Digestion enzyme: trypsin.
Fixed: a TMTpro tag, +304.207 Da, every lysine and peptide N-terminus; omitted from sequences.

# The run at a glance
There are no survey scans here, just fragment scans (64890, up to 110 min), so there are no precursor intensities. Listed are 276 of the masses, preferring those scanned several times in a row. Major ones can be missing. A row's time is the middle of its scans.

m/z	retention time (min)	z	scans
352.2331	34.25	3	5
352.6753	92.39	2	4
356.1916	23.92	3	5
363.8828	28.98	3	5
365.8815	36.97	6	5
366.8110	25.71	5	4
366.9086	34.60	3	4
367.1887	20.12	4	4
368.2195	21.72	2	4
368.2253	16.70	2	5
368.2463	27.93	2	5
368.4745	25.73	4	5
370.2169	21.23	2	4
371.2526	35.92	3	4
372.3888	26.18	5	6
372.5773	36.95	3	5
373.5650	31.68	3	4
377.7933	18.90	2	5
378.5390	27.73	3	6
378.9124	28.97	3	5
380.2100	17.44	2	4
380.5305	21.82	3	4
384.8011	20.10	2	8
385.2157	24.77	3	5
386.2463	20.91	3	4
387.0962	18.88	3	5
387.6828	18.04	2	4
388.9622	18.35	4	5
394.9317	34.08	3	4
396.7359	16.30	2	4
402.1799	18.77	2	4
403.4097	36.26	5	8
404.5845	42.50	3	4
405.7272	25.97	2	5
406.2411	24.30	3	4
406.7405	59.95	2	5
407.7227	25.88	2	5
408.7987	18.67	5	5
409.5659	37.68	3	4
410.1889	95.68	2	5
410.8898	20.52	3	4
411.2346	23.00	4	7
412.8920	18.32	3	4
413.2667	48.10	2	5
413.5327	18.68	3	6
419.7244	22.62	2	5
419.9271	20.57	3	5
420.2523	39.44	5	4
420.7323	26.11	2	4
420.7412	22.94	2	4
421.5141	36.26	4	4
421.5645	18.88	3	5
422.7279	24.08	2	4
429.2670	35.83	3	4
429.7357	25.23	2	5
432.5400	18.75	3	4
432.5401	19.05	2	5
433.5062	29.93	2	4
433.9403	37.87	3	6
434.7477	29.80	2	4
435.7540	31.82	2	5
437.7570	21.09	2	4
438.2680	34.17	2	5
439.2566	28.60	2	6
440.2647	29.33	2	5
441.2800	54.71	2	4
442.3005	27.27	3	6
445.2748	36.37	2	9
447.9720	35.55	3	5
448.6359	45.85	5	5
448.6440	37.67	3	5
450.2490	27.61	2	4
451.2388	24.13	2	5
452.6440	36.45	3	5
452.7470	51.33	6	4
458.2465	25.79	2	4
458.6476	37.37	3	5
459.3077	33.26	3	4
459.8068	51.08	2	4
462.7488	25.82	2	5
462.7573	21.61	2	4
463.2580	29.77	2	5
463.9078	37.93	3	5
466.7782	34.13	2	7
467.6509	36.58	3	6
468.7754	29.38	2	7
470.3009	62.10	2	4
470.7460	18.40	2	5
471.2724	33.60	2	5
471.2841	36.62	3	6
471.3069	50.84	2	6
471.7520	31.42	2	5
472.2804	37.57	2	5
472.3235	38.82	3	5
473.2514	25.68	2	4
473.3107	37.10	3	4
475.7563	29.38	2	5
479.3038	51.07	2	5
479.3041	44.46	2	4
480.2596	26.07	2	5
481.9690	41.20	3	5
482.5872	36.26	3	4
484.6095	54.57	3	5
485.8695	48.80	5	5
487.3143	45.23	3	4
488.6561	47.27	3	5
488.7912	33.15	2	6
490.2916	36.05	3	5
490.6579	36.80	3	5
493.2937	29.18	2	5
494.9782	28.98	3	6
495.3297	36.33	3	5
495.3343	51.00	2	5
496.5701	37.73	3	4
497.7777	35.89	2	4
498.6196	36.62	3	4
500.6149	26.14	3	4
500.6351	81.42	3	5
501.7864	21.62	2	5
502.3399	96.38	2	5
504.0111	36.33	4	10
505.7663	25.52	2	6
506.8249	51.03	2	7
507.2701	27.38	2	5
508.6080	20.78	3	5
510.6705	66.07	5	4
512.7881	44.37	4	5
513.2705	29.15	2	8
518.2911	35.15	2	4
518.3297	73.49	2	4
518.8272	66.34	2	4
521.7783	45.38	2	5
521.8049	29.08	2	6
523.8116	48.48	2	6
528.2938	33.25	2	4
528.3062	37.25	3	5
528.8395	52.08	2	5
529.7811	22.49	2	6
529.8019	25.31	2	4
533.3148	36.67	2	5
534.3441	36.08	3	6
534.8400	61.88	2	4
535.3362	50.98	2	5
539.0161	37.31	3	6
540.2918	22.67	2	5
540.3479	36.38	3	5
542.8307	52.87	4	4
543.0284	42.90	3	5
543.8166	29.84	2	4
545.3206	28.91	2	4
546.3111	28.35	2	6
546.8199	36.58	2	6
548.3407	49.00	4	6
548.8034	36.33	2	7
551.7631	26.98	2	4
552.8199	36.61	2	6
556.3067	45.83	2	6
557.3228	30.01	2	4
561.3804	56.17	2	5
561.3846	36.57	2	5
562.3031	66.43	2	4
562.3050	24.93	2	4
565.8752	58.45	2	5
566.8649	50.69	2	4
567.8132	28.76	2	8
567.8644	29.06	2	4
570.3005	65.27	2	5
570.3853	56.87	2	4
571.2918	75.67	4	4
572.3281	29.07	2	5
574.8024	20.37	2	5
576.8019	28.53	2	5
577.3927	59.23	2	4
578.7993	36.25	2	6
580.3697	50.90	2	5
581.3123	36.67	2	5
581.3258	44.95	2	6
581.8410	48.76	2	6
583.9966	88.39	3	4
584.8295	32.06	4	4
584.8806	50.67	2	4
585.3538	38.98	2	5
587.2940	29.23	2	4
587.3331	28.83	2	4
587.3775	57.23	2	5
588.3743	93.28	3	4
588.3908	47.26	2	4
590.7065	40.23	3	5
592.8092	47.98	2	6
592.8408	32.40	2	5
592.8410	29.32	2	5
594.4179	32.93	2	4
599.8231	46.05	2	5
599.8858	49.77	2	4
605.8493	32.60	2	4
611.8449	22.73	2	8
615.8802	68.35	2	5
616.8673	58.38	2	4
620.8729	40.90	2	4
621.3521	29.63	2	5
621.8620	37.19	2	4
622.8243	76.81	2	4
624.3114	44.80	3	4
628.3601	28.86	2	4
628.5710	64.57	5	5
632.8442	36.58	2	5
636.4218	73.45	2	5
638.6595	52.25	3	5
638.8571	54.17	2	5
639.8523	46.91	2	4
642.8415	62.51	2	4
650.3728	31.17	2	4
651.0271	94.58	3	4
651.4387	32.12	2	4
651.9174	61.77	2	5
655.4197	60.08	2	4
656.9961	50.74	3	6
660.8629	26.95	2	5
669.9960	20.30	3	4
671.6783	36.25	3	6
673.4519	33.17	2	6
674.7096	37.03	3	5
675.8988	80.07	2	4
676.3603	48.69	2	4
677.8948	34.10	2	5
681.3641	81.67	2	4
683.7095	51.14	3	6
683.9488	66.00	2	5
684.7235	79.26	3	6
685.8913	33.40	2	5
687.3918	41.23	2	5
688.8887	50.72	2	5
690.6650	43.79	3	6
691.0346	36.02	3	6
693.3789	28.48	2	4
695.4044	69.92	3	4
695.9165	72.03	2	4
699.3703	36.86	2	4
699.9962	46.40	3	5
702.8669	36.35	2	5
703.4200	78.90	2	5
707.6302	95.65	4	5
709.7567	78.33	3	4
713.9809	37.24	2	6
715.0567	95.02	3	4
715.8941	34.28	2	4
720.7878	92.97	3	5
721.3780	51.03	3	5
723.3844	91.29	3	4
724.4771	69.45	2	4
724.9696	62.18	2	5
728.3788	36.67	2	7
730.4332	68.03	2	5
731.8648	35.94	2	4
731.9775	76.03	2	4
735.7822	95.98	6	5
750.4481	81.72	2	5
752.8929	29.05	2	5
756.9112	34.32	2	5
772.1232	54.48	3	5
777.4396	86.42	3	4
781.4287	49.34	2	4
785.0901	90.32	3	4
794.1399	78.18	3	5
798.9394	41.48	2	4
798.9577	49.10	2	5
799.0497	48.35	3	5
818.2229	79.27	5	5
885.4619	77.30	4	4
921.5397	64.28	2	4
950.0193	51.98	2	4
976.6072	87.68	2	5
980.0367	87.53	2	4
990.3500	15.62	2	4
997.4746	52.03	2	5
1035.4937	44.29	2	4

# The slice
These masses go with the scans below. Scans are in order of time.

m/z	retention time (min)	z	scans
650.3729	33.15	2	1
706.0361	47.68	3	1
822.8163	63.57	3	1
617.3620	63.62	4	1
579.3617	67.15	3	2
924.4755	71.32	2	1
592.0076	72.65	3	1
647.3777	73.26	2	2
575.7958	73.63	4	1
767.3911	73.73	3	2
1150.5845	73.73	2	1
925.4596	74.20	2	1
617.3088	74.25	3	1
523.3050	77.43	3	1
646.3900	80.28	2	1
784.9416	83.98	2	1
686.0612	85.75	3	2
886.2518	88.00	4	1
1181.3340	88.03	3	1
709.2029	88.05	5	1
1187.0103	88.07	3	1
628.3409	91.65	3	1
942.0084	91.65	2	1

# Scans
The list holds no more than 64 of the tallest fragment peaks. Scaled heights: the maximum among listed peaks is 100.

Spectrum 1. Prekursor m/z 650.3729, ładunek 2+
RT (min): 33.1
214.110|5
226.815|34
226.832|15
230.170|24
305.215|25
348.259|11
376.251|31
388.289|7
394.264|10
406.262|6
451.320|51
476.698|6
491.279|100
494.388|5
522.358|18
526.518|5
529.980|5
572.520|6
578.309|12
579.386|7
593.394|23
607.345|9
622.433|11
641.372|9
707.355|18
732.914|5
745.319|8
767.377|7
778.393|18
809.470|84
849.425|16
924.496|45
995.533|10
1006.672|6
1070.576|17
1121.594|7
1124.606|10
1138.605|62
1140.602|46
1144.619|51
Candidate: AN(+0.98)SEAAK [confident, 99%]
Peak identities: 451.320 (y1); 522.358 (y2); 593.394 (y3); 809.470 (y5); 924.496 (y6); 376.251 (b1); 491.279 (b2); 578.309 (b3); 707.355 (b4); 778.393 (b5); 849.425 (b6); 348.259 (a1); 641.372 (p-18(2+)); 305.215 (intact tag)

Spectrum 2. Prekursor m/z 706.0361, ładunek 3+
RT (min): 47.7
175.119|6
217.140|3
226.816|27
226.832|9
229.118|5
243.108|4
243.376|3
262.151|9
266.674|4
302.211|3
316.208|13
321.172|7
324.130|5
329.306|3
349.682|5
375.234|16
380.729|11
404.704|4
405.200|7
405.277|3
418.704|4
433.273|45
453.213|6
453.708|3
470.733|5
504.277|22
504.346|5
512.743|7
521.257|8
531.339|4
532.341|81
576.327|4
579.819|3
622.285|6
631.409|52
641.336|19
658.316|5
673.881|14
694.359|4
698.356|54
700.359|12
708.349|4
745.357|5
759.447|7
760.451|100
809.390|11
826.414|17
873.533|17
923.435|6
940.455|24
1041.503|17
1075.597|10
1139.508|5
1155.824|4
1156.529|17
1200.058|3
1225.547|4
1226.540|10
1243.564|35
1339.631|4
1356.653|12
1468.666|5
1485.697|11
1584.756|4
Candidate: QVVELSDTNQGHEISR [confident, 99%]
Peak identities: 175.119 (y1); 262.151 (y2); 375.234 (y3); 504.277 (y4); 641.336 (y5); 321.172 (y5(2+)); 698.356 (y6); 349.682 (y6(2+)); 826.414 (y7); 940.455 (y8); 470.733 (y8(2+)); 1041.503 (y9); 521.257 (y9(2+)); 1156.529 (y10); 1243.564 (y11); 622.285 (y11(2+)); 1356.653 (y12); 1485.697 (y13); 1584.756 (y14); 433.273 (b1); 532.341 (b2); 631.409 (b3); 760.451 (b4); 873.533 (b5); 1075.597 (b7); 809.390 (y7-17); 404.704 (y7-18(2+)); 405.200 (y7-17(2+)); 923.435 (y8-17); 512.743 (y9-17(2+)); 1139.508 (y10-17); 1225.547 (y11-18); 1226.540 (y11-17); 1339.631 (y12-17); 1468.666 (y13-17); 405.277 (a1); 504.346 (a2); 700.359 (p-17(3+)); 229.118 (VE internal); 243.108 (NQ internal); 324.130 (GHE internal)

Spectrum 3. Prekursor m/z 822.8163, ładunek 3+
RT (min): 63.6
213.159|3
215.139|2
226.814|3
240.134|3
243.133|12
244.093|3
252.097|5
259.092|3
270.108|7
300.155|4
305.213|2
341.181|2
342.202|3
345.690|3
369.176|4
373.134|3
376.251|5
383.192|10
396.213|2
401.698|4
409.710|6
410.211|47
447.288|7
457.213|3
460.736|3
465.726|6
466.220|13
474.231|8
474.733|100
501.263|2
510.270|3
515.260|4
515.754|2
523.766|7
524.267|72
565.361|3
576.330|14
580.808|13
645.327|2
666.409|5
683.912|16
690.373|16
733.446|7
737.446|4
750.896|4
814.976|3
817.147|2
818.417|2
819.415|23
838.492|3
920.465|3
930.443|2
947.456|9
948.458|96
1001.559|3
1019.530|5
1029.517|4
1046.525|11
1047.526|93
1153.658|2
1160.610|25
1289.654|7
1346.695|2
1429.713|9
Candidate: VKNSLTDVYTATNK [probable, 90%]
Peak identities: 565.361 (y2); 666.409 (y3); 737.446 (y4); 838.492 (y5); 1001.559 (y6); 683.912 (b7(2+)); 733.446 (b8(2+)); 814.976 (b9(2+)); 817.147 (p-17(3+)); 305.213 (intact tag)

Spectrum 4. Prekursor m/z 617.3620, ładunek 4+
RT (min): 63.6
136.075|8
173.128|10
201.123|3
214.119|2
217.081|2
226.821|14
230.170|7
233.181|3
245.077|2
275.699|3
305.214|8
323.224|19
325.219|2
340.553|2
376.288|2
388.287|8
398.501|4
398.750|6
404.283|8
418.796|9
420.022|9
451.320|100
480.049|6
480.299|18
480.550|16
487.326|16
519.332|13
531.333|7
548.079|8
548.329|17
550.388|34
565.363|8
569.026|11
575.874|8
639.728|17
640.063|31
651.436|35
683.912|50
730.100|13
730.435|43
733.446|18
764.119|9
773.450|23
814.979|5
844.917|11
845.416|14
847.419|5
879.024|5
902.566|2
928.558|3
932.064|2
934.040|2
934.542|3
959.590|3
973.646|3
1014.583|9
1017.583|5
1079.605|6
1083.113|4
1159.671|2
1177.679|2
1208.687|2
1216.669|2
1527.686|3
The same neutral mass as scan 3, at another charge and at about the same time. Recurring here: scan 3's b7(2+), b8(2+), b9(2+) and y2.
Candidate: VKNSLTDVYTATNK [confident, 99%]
Peak identities: 451.320 (y1); 565.363 (y2); 404.283 (b1); 418.796 (b2(2+)); 519.332 (b4(2+)); 575.874 (b5(2+)); 683.912 (b7(2+)); 733.446 (b8(2+)); 814.979 (b9(2+)); 376.288 (a1); 136.075 (imm Y); 305.214 (intact tag)

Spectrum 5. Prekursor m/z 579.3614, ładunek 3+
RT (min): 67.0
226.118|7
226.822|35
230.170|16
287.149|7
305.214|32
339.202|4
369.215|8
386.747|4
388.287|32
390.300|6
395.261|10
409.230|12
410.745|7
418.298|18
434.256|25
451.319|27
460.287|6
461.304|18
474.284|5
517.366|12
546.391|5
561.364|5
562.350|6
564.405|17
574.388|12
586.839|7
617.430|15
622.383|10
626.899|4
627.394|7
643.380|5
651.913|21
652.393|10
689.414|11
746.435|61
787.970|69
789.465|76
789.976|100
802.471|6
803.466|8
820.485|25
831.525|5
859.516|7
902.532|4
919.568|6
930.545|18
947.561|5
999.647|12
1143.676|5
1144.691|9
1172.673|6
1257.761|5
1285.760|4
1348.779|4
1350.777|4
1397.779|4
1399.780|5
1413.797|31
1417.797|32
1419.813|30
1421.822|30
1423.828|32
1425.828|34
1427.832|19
Candidate: EFRPLPQLK [probable, 95%]
Peak identities: 451.319 (y1); 564.405 (y2); 395.261 (y4(2+)); 999.647 (y6); 651.913 (y8(2+)); 434.256 (b1); 369.215 (b3(2+)); 947.561 (b5); 474.284 (b5(2+)); 1172.673 (b7); 586.839 (b7(2+)); 1285.760 (b8); 643.380 (b8(2+)); 546.391 (y2-18); 386.747 (y4-17(2+)); 409.230 (b4-17(2+)); 930.545 (b5-17); 919.568 (a5); 1257.761 (a8); 305.214 (intact tag)

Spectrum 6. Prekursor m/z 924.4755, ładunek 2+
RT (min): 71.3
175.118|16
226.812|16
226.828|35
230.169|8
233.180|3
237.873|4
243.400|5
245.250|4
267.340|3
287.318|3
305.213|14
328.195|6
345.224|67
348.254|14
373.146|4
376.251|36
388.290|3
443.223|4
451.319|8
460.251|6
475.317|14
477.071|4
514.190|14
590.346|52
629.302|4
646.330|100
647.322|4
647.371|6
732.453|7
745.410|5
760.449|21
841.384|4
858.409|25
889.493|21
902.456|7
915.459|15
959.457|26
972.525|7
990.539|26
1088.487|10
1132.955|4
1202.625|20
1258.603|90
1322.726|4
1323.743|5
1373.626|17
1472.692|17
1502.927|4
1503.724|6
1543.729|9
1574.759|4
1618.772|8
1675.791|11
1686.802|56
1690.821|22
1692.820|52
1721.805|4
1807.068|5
Candidate: AVDGIETPDWDAVR [confident, 99%]
Peak identities: 175.118 (y1); 345.224 (y3); 460.251 (y4); 646.330 (y5); 858.409 (y7); 959.457 (y8); 1258.603 (y11); 1373.626 (y12); 1472.692 (y13); 376.251 (b1); 475.317 (b2); 590.346 (b3); 647.371 (b4); 760.449 (b5); 889.493 (b6); 990.539 (b7); 1202.625 (b9); 1503.724 (b11); 1574.759 (b12); 328.195 (y3-17); 443.223 (y4-17); 629.302 (y5-17); 841.384 (y7-17); 972.525 (b7-18); 348.254 (a1); 732.453 (a5); 514.190 (PDWD internal); 305.213 (intact tag)

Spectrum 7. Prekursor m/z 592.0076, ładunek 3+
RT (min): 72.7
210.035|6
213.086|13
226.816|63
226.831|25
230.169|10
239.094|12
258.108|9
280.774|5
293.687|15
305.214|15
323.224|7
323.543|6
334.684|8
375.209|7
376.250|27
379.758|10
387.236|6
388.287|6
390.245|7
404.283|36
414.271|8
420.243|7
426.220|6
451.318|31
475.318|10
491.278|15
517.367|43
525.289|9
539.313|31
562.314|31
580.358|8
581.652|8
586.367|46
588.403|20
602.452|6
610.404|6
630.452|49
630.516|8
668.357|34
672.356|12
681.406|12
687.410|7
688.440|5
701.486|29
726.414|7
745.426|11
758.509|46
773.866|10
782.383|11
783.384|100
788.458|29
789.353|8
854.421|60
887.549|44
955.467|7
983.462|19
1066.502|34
Candidate: GLLIGMGM(+15.99)TEK [possible, 60%]; else GLLIGM(+15.99)GMTEK [unlikely, 30%]
The doubt is over which residue is modified.
Peak identities, taking the likeliest candidate: 451.318 (y1); 580.358 (y2); 681.406 (y3); 475.318 (b2); 588.403 (b3); 701.486 (b4); 758.509 (b5); 305.214 (intact tag)

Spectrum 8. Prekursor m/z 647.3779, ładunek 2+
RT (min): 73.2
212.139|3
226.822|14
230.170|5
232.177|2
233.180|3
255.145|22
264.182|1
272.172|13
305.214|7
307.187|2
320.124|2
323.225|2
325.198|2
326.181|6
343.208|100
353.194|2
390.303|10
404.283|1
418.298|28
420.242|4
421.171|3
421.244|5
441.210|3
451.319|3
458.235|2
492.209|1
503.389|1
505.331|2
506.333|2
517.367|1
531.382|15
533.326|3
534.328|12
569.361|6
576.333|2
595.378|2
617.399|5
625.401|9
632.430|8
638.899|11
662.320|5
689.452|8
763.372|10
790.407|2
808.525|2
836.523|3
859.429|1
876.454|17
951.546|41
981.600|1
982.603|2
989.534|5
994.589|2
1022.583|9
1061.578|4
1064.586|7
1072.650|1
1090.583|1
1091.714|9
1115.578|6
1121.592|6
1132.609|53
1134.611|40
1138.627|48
Candidate: LLTGFDAPR [confident, 99%]
Peak identities: 272.172 (y2); 343.208 (y3); 458.235 (y4); 662.320 (y6); 763.372 (y7); 876.454 (y8); 418.298 (b1); 531.382 (b2); 632.430 (b3); 689.452 (b4); 836.523 (b5); 951.546 (b6); 1022.583 (b7); 255.145 (y2-17); 325.198 (y3-18); 326.181 (y3-17); 441.210 (y4-17); 859.429 (y8-17); 390.303 (a1); 503.389 (a2); 808.525 (a5); 994.589 (a7); 320.124 (GFD internal); 421.171 (TGFD internal); 305.214 (intact tag)

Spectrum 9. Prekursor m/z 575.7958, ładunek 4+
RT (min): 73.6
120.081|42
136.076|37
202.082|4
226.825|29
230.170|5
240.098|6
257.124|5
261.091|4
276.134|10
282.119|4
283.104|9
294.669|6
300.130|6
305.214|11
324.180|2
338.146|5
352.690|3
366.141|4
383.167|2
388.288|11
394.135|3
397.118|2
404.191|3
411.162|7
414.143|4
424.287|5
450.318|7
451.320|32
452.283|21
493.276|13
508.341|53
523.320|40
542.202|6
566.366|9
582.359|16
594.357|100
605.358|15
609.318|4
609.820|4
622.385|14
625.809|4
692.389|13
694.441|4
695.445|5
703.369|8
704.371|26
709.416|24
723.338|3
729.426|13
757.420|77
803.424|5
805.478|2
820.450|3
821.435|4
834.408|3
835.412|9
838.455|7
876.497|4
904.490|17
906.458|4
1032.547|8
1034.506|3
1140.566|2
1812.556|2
Candidate: FAAYFQQGNMESNGK [confident, 99%]
Peak identities: 451.320 (y1); 508.341 (y2); 622.385 (y3); 709.416 (y4); 838.455 (y5); 1140.566 (y8); 452.283 (b1); 523.320 (b2); 594.357 (b3); 757.420 (b4); 904.490 (b5); 1032.547 (b6); 605.358 (y3-17); 692.389 (y4-17); 820.450 (y5-18); 821.435 (y5-17); 625.809 (y9-18(2+)); 424.287 (a1); 566.366 (a3); 729.426 (a4); 876.497 (a5); 202.082 (SN internal); 257.124 (QQ internal); 261.091 (ME internal); 276.134 (FQ internal); 300.130 (QGN internal); 404.191 (FQQ internal); 120.081 (imm F); 136.076 (imm Y); 305.214 (intact tag)

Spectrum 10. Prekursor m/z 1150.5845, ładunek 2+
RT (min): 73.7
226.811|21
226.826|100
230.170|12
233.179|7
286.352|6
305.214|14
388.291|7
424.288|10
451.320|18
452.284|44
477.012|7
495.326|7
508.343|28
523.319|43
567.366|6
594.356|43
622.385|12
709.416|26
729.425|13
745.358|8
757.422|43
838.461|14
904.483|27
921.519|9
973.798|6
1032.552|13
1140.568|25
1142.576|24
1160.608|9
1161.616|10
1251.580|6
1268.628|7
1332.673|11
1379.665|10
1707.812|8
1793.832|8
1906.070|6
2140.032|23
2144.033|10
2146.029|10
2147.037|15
Same neutral mass as scan 9, at another charge and at about the same time. Recurring here: that scan's b5, b6, y1, y2, y3, y4, y5 and y8.
Candidate: FAAYFQQGNMESNGK [confident, 99%]
Peak identities: 451.320 (y1); 508.343 (y2); 622.385 (y3); 709.416 (y4); 838.461 (y5); 1140.568 (y8); 1268.628 (y9); 452.284 (b1); 523.319 (b2); 594.356 (b3); 757.422 (b4); 904.483 (b5); 1032.552 (b6); 1160.608 (b7); 1251.580 (y9-17); 1379.665 (y10-17); 424.288 (a1); 495.326 (a2); 729.425 (a4); 305.214 (intact tag); 1161.616 (b7 iso1)

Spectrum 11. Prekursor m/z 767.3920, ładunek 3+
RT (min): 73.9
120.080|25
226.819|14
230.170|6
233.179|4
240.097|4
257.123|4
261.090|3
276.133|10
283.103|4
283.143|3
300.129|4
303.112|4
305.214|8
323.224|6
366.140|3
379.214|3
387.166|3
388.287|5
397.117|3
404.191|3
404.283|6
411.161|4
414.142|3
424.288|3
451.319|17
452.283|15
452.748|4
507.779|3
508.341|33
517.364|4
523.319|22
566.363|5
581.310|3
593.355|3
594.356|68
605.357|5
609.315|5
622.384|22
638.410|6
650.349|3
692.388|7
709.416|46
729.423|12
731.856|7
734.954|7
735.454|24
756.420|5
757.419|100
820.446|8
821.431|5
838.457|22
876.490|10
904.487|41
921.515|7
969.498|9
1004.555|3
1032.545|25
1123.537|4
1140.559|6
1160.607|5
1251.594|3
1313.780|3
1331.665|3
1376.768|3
Same neutral mass as scan 9, at another charge and at about the same time. Recurring here: that scan's b5, b6, y1, y2, y3, y4, y5 and y8.
Candidate: FAAYFQQGNMESNGK [confident, 99%]
Peak identities: 451.319 (y1); 508.341 (y2); 622.384 (y3); 709.416 (y4); 838.457 (y5); 969.498 (y6); 1140.559 (y8); 452.283 (b1); 523.319 (b2); 594.356 (b3); 757.419 (b4); 904.487 (b5); 1032.545 (b6); 1160.607 (b7); 1331.665 (b9); 605.357 (y3-17); 692.388 (y4-17); 820.446 (y5-18); 821.431 (y5-17); 1123.537 (y8-17); 1251.594 (y9-17); 424.288 (a1); 566.363 (a3); 729.423 (a4); 876.490 (a5); 1004.555 (a6); 257.123 (QQ internal); 261.090 (ME internal); 276.133 (FQ internal); 300.129 (QGN internal); 303.112 (GNM internal); 404.191 (FQQ internal); 120.080 (imm F); 305.214 (intact tag)

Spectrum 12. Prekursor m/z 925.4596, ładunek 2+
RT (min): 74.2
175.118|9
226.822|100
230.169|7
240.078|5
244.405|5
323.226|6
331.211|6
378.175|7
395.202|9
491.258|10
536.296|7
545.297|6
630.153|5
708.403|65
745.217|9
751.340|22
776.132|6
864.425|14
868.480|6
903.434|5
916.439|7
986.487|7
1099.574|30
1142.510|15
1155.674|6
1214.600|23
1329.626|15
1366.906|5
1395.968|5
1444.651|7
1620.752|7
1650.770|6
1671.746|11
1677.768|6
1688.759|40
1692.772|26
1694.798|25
Candidate: TDDDLYDTVIGYR [confident, 99%]
Peak identities: 175.118 (y1); 395.202 (y3); 708.403 (y6); 986.487 (y8); 1099.574 (y9); 1214.600 (y10); 1329.626 (y11); 1444.651 (y12); 751.340 (b4); 864.425 (b5); 1142.510 (b7); 378.175 (y3-17); 491.258 (y4-17)

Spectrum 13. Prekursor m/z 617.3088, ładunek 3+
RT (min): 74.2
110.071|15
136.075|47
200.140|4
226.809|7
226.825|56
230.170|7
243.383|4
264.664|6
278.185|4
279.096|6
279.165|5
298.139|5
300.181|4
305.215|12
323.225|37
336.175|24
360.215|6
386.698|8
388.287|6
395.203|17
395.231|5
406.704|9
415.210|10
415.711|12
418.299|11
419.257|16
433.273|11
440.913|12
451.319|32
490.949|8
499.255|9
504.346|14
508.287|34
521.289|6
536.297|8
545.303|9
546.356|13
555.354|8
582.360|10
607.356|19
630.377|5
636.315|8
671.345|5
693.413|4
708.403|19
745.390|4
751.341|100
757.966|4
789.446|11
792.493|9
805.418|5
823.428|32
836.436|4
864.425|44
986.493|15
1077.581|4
Same neutral mass as scan 12, at another charge and at about the same time. The peaks in common include that scan's b4, b5, y3, y6 and y8.
Candidate: TDDDLYDTVIGYR [confident, 99%]
Peak identities: 395.203 (y3); 508.287 (y4); 607.356 (y5); 708.403 (y6); 823.428 (y7); 986.493 (y8); 521.289 (b2); 636.315 (b3); 751.341 (b4); 864.425 (b5); 805.418 (y7-18); 836.436 (a5); 279.096 (YD internal); 136.075 (imm Y); 305.215 (intact tag)

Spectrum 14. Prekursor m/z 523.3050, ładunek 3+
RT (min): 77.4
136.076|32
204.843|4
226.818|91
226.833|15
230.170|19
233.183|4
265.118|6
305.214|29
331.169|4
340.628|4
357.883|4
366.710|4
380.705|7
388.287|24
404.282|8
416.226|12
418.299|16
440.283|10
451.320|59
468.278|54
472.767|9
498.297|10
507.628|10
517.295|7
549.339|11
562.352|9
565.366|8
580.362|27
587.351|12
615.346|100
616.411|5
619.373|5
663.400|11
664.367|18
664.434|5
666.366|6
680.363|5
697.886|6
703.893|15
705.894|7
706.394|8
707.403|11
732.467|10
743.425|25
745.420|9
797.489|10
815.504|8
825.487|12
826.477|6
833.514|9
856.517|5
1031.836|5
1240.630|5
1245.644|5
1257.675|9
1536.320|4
Candidate: YFPLYEK [confident, 99%]
Peak identities: 451.320 (y1); 580.362 (y2); 743.425 (y3); 856.517 (y4); 468.278 (b1); 615.346 (b2); 825.487 (b4); 562.352 (y2-18); 440.283 (a1); 587.351 (a2); 797.489 (a4); 136.076 (imm Y); 305.214 (intact tag)

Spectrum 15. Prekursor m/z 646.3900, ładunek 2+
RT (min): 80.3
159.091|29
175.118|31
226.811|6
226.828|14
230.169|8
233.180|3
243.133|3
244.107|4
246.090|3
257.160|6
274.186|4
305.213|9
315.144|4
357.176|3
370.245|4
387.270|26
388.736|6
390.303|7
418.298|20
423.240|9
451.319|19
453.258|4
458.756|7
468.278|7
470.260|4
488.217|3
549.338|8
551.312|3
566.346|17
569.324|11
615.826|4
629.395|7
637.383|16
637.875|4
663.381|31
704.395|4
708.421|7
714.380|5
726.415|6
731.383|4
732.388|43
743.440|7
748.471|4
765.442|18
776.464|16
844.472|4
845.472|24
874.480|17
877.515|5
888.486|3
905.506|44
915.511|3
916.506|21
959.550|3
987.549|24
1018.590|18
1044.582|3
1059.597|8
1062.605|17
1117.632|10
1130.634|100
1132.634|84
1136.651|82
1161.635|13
Candidate: LMNLELVR [confident, 99%]
Peak identities: 175.118 (y1); 274.186 (y2); 387.270 (y3); 629.395 (y5); 743.440 (y6); 874.480 (y7); 418.298 (b1); 549.338 (b2); 663.381 (b3); 776.464 (b4); 905.506 (b5); 1018.590 (b6); 257.160 (y2-17); 370.245 (y3-17); 726.415 (y6-17); 888.486 (b5-17); 390.303 (a1); 748.471 (a4); 877.515 (a5); 637.383 (p-18(2+)); 637.875 (p-17(2+)); 357.176 (NLE internal); 470.260 (NLEL internal); 488.217 (MNLE internal); 305.213 (intact tag)
Further peaks fit a co-eluting peptide: YTYLAAWGAADK/3 at m/z 646.69, with 451.319 (y1); 566.346 (y2); 569.324 (b2); 708.421 (y4); 732.388 (b3); 765.442 (y5); 845.472 (b4); 916.506 (b5); 987.549 (b6)

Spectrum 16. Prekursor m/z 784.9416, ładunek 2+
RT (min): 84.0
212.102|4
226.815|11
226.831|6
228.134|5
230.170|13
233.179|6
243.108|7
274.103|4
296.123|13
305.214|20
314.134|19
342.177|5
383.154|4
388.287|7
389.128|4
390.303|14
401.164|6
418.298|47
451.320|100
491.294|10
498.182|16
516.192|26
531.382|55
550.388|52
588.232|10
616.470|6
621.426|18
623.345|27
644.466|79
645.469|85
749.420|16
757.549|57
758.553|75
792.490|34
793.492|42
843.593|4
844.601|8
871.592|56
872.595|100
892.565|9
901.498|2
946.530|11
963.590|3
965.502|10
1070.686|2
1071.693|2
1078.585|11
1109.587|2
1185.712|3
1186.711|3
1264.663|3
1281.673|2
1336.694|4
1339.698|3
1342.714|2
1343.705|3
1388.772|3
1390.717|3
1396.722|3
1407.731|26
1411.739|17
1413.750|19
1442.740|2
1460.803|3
Candidate: WIGIGDYTIRA [probable, 90%]
Peak identities: 623.345 (y5); 965.502 (y9); 1078.585 (y10); 491.294 (b1); 946.530 (b6); 1109.587 (b7); 305.214 (intact tag)
Further peaks fit a co-eluting peptide: ILLINPTDSDAVGNAVK/3 at m/z 783.46, with 451.320 (y1); 531.382 (b2); 550.388 (y2); 621.426 (y3); 644.466 (b3); 757.549 (b4); 792.490 (y5); 871.592 (b5)

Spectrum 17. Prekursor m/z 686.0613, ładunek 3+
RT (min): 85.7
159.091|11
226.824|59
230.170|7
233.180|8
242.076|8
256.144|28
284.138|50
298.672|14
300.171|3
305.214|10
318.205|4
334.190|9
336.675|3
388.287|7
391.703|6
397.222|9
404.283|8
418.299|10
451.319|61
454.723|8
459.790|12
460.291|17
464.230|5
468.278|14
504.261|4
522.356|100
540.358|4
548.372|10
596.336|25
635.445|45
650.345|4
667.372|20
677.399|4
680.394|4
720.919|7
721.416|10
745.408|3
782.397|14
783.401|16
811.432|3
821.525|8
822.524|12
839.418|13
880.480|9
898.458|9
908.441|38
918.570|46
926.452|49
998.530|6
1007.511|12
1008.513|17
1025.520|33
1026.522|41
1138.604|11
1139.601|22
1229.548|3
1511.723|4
Candidate: YQADGSVIPWLAK [confident, 99%]
Peak identities: 451.319 (y1); 522.356 (y2); 635.445 (y3); 821.525 (y4); 918.570 (y5); 459.790 (y5(2+)); 468.278 (b1); 596.336 (b2); 667.372 (b3); 782.397 (b4); 839.418 (b5); 926.452 (b6); 1025.520 (b7); 1138.604 (b8); 650.345 (b3-17); 908.441 (b6-18); 1007.511 (b7-18); 898.458 (a6); 256.144 (PW-28 internal); 284.138 (PW internal); 300.171 (WL internal); 397.222 (IPW internal); 159.091 (imm W); 305.214 (intact tag); 1026.522 (b7 iso1)

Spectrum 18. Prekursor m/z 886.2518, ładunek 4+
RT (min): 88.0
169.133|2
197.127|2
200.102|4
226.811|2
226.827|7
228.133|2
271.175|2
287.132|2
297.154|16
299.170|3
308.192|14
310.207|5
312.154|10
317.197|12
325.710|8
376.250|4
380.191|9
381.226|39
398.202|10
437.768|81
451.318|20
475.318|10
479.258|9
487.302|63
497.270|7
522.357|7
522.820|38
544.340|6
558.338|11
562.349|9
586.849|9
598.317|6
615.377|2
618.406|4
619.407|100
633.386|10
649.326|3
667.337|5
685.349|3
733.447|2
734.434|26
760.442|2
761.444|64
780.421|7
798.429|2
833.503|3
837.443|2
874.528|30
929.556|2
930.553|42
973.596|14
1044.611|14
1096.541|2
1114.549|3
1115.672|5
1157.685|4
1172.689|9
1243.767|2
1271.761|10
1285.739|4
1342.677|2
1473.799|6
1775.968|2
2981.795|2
Candidate: AVSAQLVAAGVPAQTVTSIGMGALNPVDPAK [confident, 99%]
Peak identities: 451.318 (y1); 522.357 (y2); 619.407 (y3); 310.207 (y3(2+)); 734.434 (y4); 833.503 (y5); 930.553 (y6); 1157.685 (y8); 1285.739 (y10); 1473.799 (y12); 376.250 (b1); 475.318 (b2); 562.349 (b3); 633.386 (b4); 761.444 (b5); 874.528 (b6); 973.596 (b7); 1115.672 (b9); 1172.689 (b10); 1271.761 (b11); 544.340 (b3-18); 615.377 (b4-18); 733.447 (a5); 1243.767 (a11); 169.133 (VP-28 internal); 197.127 (VP internal); 200.102 (AQ internal); 228.133 (LN internal); 287.132 (SAQ internal); 297.154 (PAQ internal); 299.170 (ALN internal); 312.154 (PVD internal); 398.202 (PAQT internal); 497.270 (PAQTV internal); 598.317 (PAQTVT internal)

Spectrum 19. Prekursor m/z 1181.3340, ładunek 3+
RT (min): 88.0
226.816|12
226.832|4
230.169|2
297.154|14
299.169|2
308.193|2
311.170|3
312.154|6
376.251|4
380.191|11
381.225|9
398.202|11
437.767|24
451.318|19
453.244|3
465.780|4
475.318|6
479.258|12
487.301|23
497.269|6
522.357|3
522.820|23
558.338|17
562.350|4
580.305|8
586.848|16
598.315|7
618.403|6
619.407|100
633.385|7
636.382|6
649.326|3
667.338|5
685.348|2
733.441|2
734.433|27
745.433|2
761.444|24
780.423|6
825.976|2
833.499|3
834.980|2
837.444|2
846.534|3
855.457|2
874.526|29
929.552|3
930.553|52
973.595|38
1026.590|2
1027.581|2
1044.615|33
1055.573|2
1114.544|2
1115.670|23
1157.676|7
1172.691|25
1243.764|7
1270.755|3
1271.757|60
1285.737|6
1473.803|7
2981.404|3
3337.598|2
The same neutral mass as scan 18, at another charge and at about the same time. Recurring here: scan 18's y2, y3, y4, y5, y6, y8, y10 and y12.
Candidate: AVSAQLVAAGVPAQTVTSIGMGALNPVDPAK [confident, 99%]
Peak identities: 451.318 (y1); 522.357 (y2); 619.407 (y3); 734.433 (y4); 833.499 (y5); 930.553 (y6); 465.780 (y6(2+)); 1157.676 (y8); 1285.737 (y10); 1473.803 (y12); 376.251 (b1); 475.318 (b2); 562.350 (b3); 633.385 (b4); 761.444 (b5); 874.526 (b6); 973.595 (b7); 1115.670 (b9); 1172.691 (b10); 1271.757 (b11); 1026.590 (y7-18); 846.534 (a6); 1243.764 (a11); 297.154 (PAQ internal); 299.169 (ALN internal); 311.170 (NPV internal); 312.154 (PVD internal); 398.202 (PAQT internal); 497.269 (PAQTV internal); 598.315 (PAQTVT internal)

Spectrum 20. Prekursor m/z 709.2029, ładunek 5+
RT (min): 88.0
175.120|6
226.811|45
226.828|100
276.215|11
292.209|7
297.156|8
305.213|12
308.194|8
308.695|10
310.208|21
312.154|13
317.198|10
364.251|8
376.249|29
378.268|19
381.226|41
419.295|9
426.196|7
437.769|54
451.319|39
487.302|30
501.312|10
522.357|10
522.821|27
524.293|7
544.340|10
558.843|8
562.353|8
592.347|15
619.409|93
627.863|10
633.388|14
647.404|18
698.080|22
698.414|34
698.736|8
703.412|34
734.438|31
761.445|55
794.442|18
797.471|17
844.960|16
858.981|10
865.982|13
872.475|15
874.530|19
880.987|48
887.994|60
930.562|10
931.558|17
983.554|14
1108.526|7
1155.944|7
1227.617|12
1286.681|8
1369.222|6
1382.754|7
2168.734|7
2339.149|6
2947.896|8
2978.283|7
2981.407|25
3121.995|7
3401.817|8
The same neutral mass as scan 18, in a different charge state and at about the same time. The peaks in common include scan 18's b5, b6, y1, y2, y3, y3(2+), y4 and y6.
Candidate: AVSAQLVAAGVPAQTVTSIGMGALNPVDPAK [probable, 85%]; else another sequence or form [unlikely, 15%]
Peak identities: 451.319 (y1); 522.357 (y2); 619.409 (y3); 310.208 (y3(2+)); 734.438 (y4); 930.562 (y6); 887.994 (y15(2+)); 376.249 (b1); 562.353 (b3); 633.388 (b4); 761.445 (b5); 874.530 (b6); 1382.754 (y26-17(2+)); 544.340 (b3-18); 297.156 (PAQ internal); 312.154 (PVD internal); 426.196 (NPVD internal); 305.213 (intact tag)

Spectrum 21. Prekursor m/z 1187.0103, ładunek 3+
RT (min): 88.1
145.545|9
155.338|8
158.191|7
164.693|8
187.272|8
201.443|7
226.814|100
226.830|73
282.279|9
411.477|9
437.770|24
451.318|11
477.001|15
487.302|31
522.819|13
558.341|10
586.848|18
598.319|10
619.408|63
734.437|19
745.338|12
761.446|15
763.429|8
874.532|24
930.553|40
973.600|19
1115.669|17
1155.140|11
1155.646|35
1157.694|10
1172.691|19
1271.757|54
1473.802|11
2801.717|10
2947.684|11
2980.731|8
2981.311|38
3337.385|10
Candidate: AVSAQLVAAGVPAQTVTSIGM(+15.99)GALNPVDPAK with an M+1 precursor [possible, 55%]; else AVSAQLVAAGVP(+15.99)AQTVTSIGMGALNPVDPAK with an M+1 precursor [unlikely, 30%]
The doubt is over which residue is modified.
Peak identities, taking the likeliest candidate: 451.318 (y1); 619.408 (y3); 734.437 (y4); 930.553 (y6); 1157.694 (y8); 761.446 (b5); 874.532 (b6); 973.600 (b7); 1115.669 (b9); 1172.691 (b10); 1271.757 (b11); 598.319 (PAQTVT internal)

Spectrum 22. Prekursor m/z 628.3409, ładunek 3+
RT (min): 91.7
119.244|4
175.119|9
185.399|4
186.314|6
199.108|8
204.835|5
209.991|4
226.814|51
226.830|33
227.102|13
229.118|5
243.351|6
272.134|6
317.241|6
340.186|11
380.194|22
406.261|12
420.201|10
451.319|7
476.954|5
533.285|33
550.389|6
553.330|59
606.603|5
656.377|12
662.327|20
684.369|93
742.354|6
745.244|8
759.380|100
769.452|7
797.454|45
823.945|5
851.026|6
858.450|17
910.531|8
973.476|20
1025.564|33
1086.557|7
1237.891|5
Candidate: TFMILDVPELMNR [confident, 99%]
Peak identities: 175.119 (y1); 420.201 (y3); 533.285 (y4); 662.327 (y5); 759.380 (y6); 380.194 (y6(2+)); 858.450 (y7); 973.476 (y8); 1086.557 (y9); 406.261 (b1); 553.330 (b2); 684.369 (b3); 797.454 (b4); 910.531 (b5); 1025.564 (b6); 272.134 (y2-17); 742.354 (y6-17); 656.377 (a3); 199.108 (PE-28 internal); 227.102 (PE internal); 229.118 (LD internal); 340.186 (PEL internal)

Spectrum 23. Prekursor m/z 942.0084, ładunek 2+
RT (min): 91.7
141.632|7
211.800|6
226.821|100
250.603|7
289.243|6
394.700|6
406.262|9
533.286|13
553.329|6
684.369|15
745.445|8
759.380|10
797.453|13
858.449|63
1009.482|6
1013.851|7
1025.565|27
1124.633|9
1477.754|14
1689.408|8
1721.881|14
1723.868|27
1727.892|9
The same neutral mass as scan 22, at another charge and at about the same time. Recurring here: that scan's b1, b2, b3, b4, b6, y4, y6 and y7.
Candidate: TFMILDVPELMNR [confident, 99%]
Peak identities: 533.286 (y4); 759.380 (y6); 858.449 (y7); 1477.754 (y12); 406.262 (b1); 553.329 (b2); 684.369 (b3); 797.453 (b4); 1025.565 (b6); 1124.633 (b7)

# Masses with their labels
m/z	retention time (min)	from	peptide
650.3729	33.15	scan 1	AN(+0.98)SEAAK
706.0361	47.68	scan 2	QVVELSDTNQGHEISR
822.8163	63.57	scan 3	VKNSLTDVYTATNK
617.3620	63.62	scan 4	VKNSLTDVYTATNK
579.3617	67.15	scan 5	EFRPLPQLK
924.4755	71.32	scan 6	AVDGIETPDWDAVR
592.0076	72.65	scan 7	GLLIGMGM(+15.99)TEK (site uncertain)
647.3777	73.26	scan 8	LLTGFDAPR
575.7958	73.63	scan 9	FAAYFQQGNMESNGK
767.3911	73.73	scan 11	FAAYFQQGNMESNGK
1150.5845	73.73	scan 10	FAAYFQQGNMESNGK
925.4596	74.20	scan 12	TDDDLYDTVIGYR
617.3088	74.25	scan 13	TDDDLYDTVIGYR
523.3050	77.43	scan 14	YFPLYEK
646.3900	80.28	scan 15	LMNLELVR
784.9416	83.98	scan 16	WIGIGDYTIRA
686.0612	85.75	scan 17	YQADGSVIPWLAK
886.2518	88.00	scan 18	AVSAQLVAAGVPAQTVTSIGMGALNPVDPAK
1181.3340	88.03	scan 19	AVSAQLVAAGVPAQTVTSIGMGALNPVDPAK
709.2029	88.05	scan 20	AVSAQLVAAGVPAQTVTSIGMGALNPVDPAK
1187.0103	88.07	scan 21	AVSAQLVAAGVPAQTVTSIGM(+15.99)GALNPVDPAK with an M+1 precursor (site uncertain)
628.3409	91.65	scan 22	TFMILDVPELMNR
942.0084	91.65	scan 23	TFMILDVPELMNR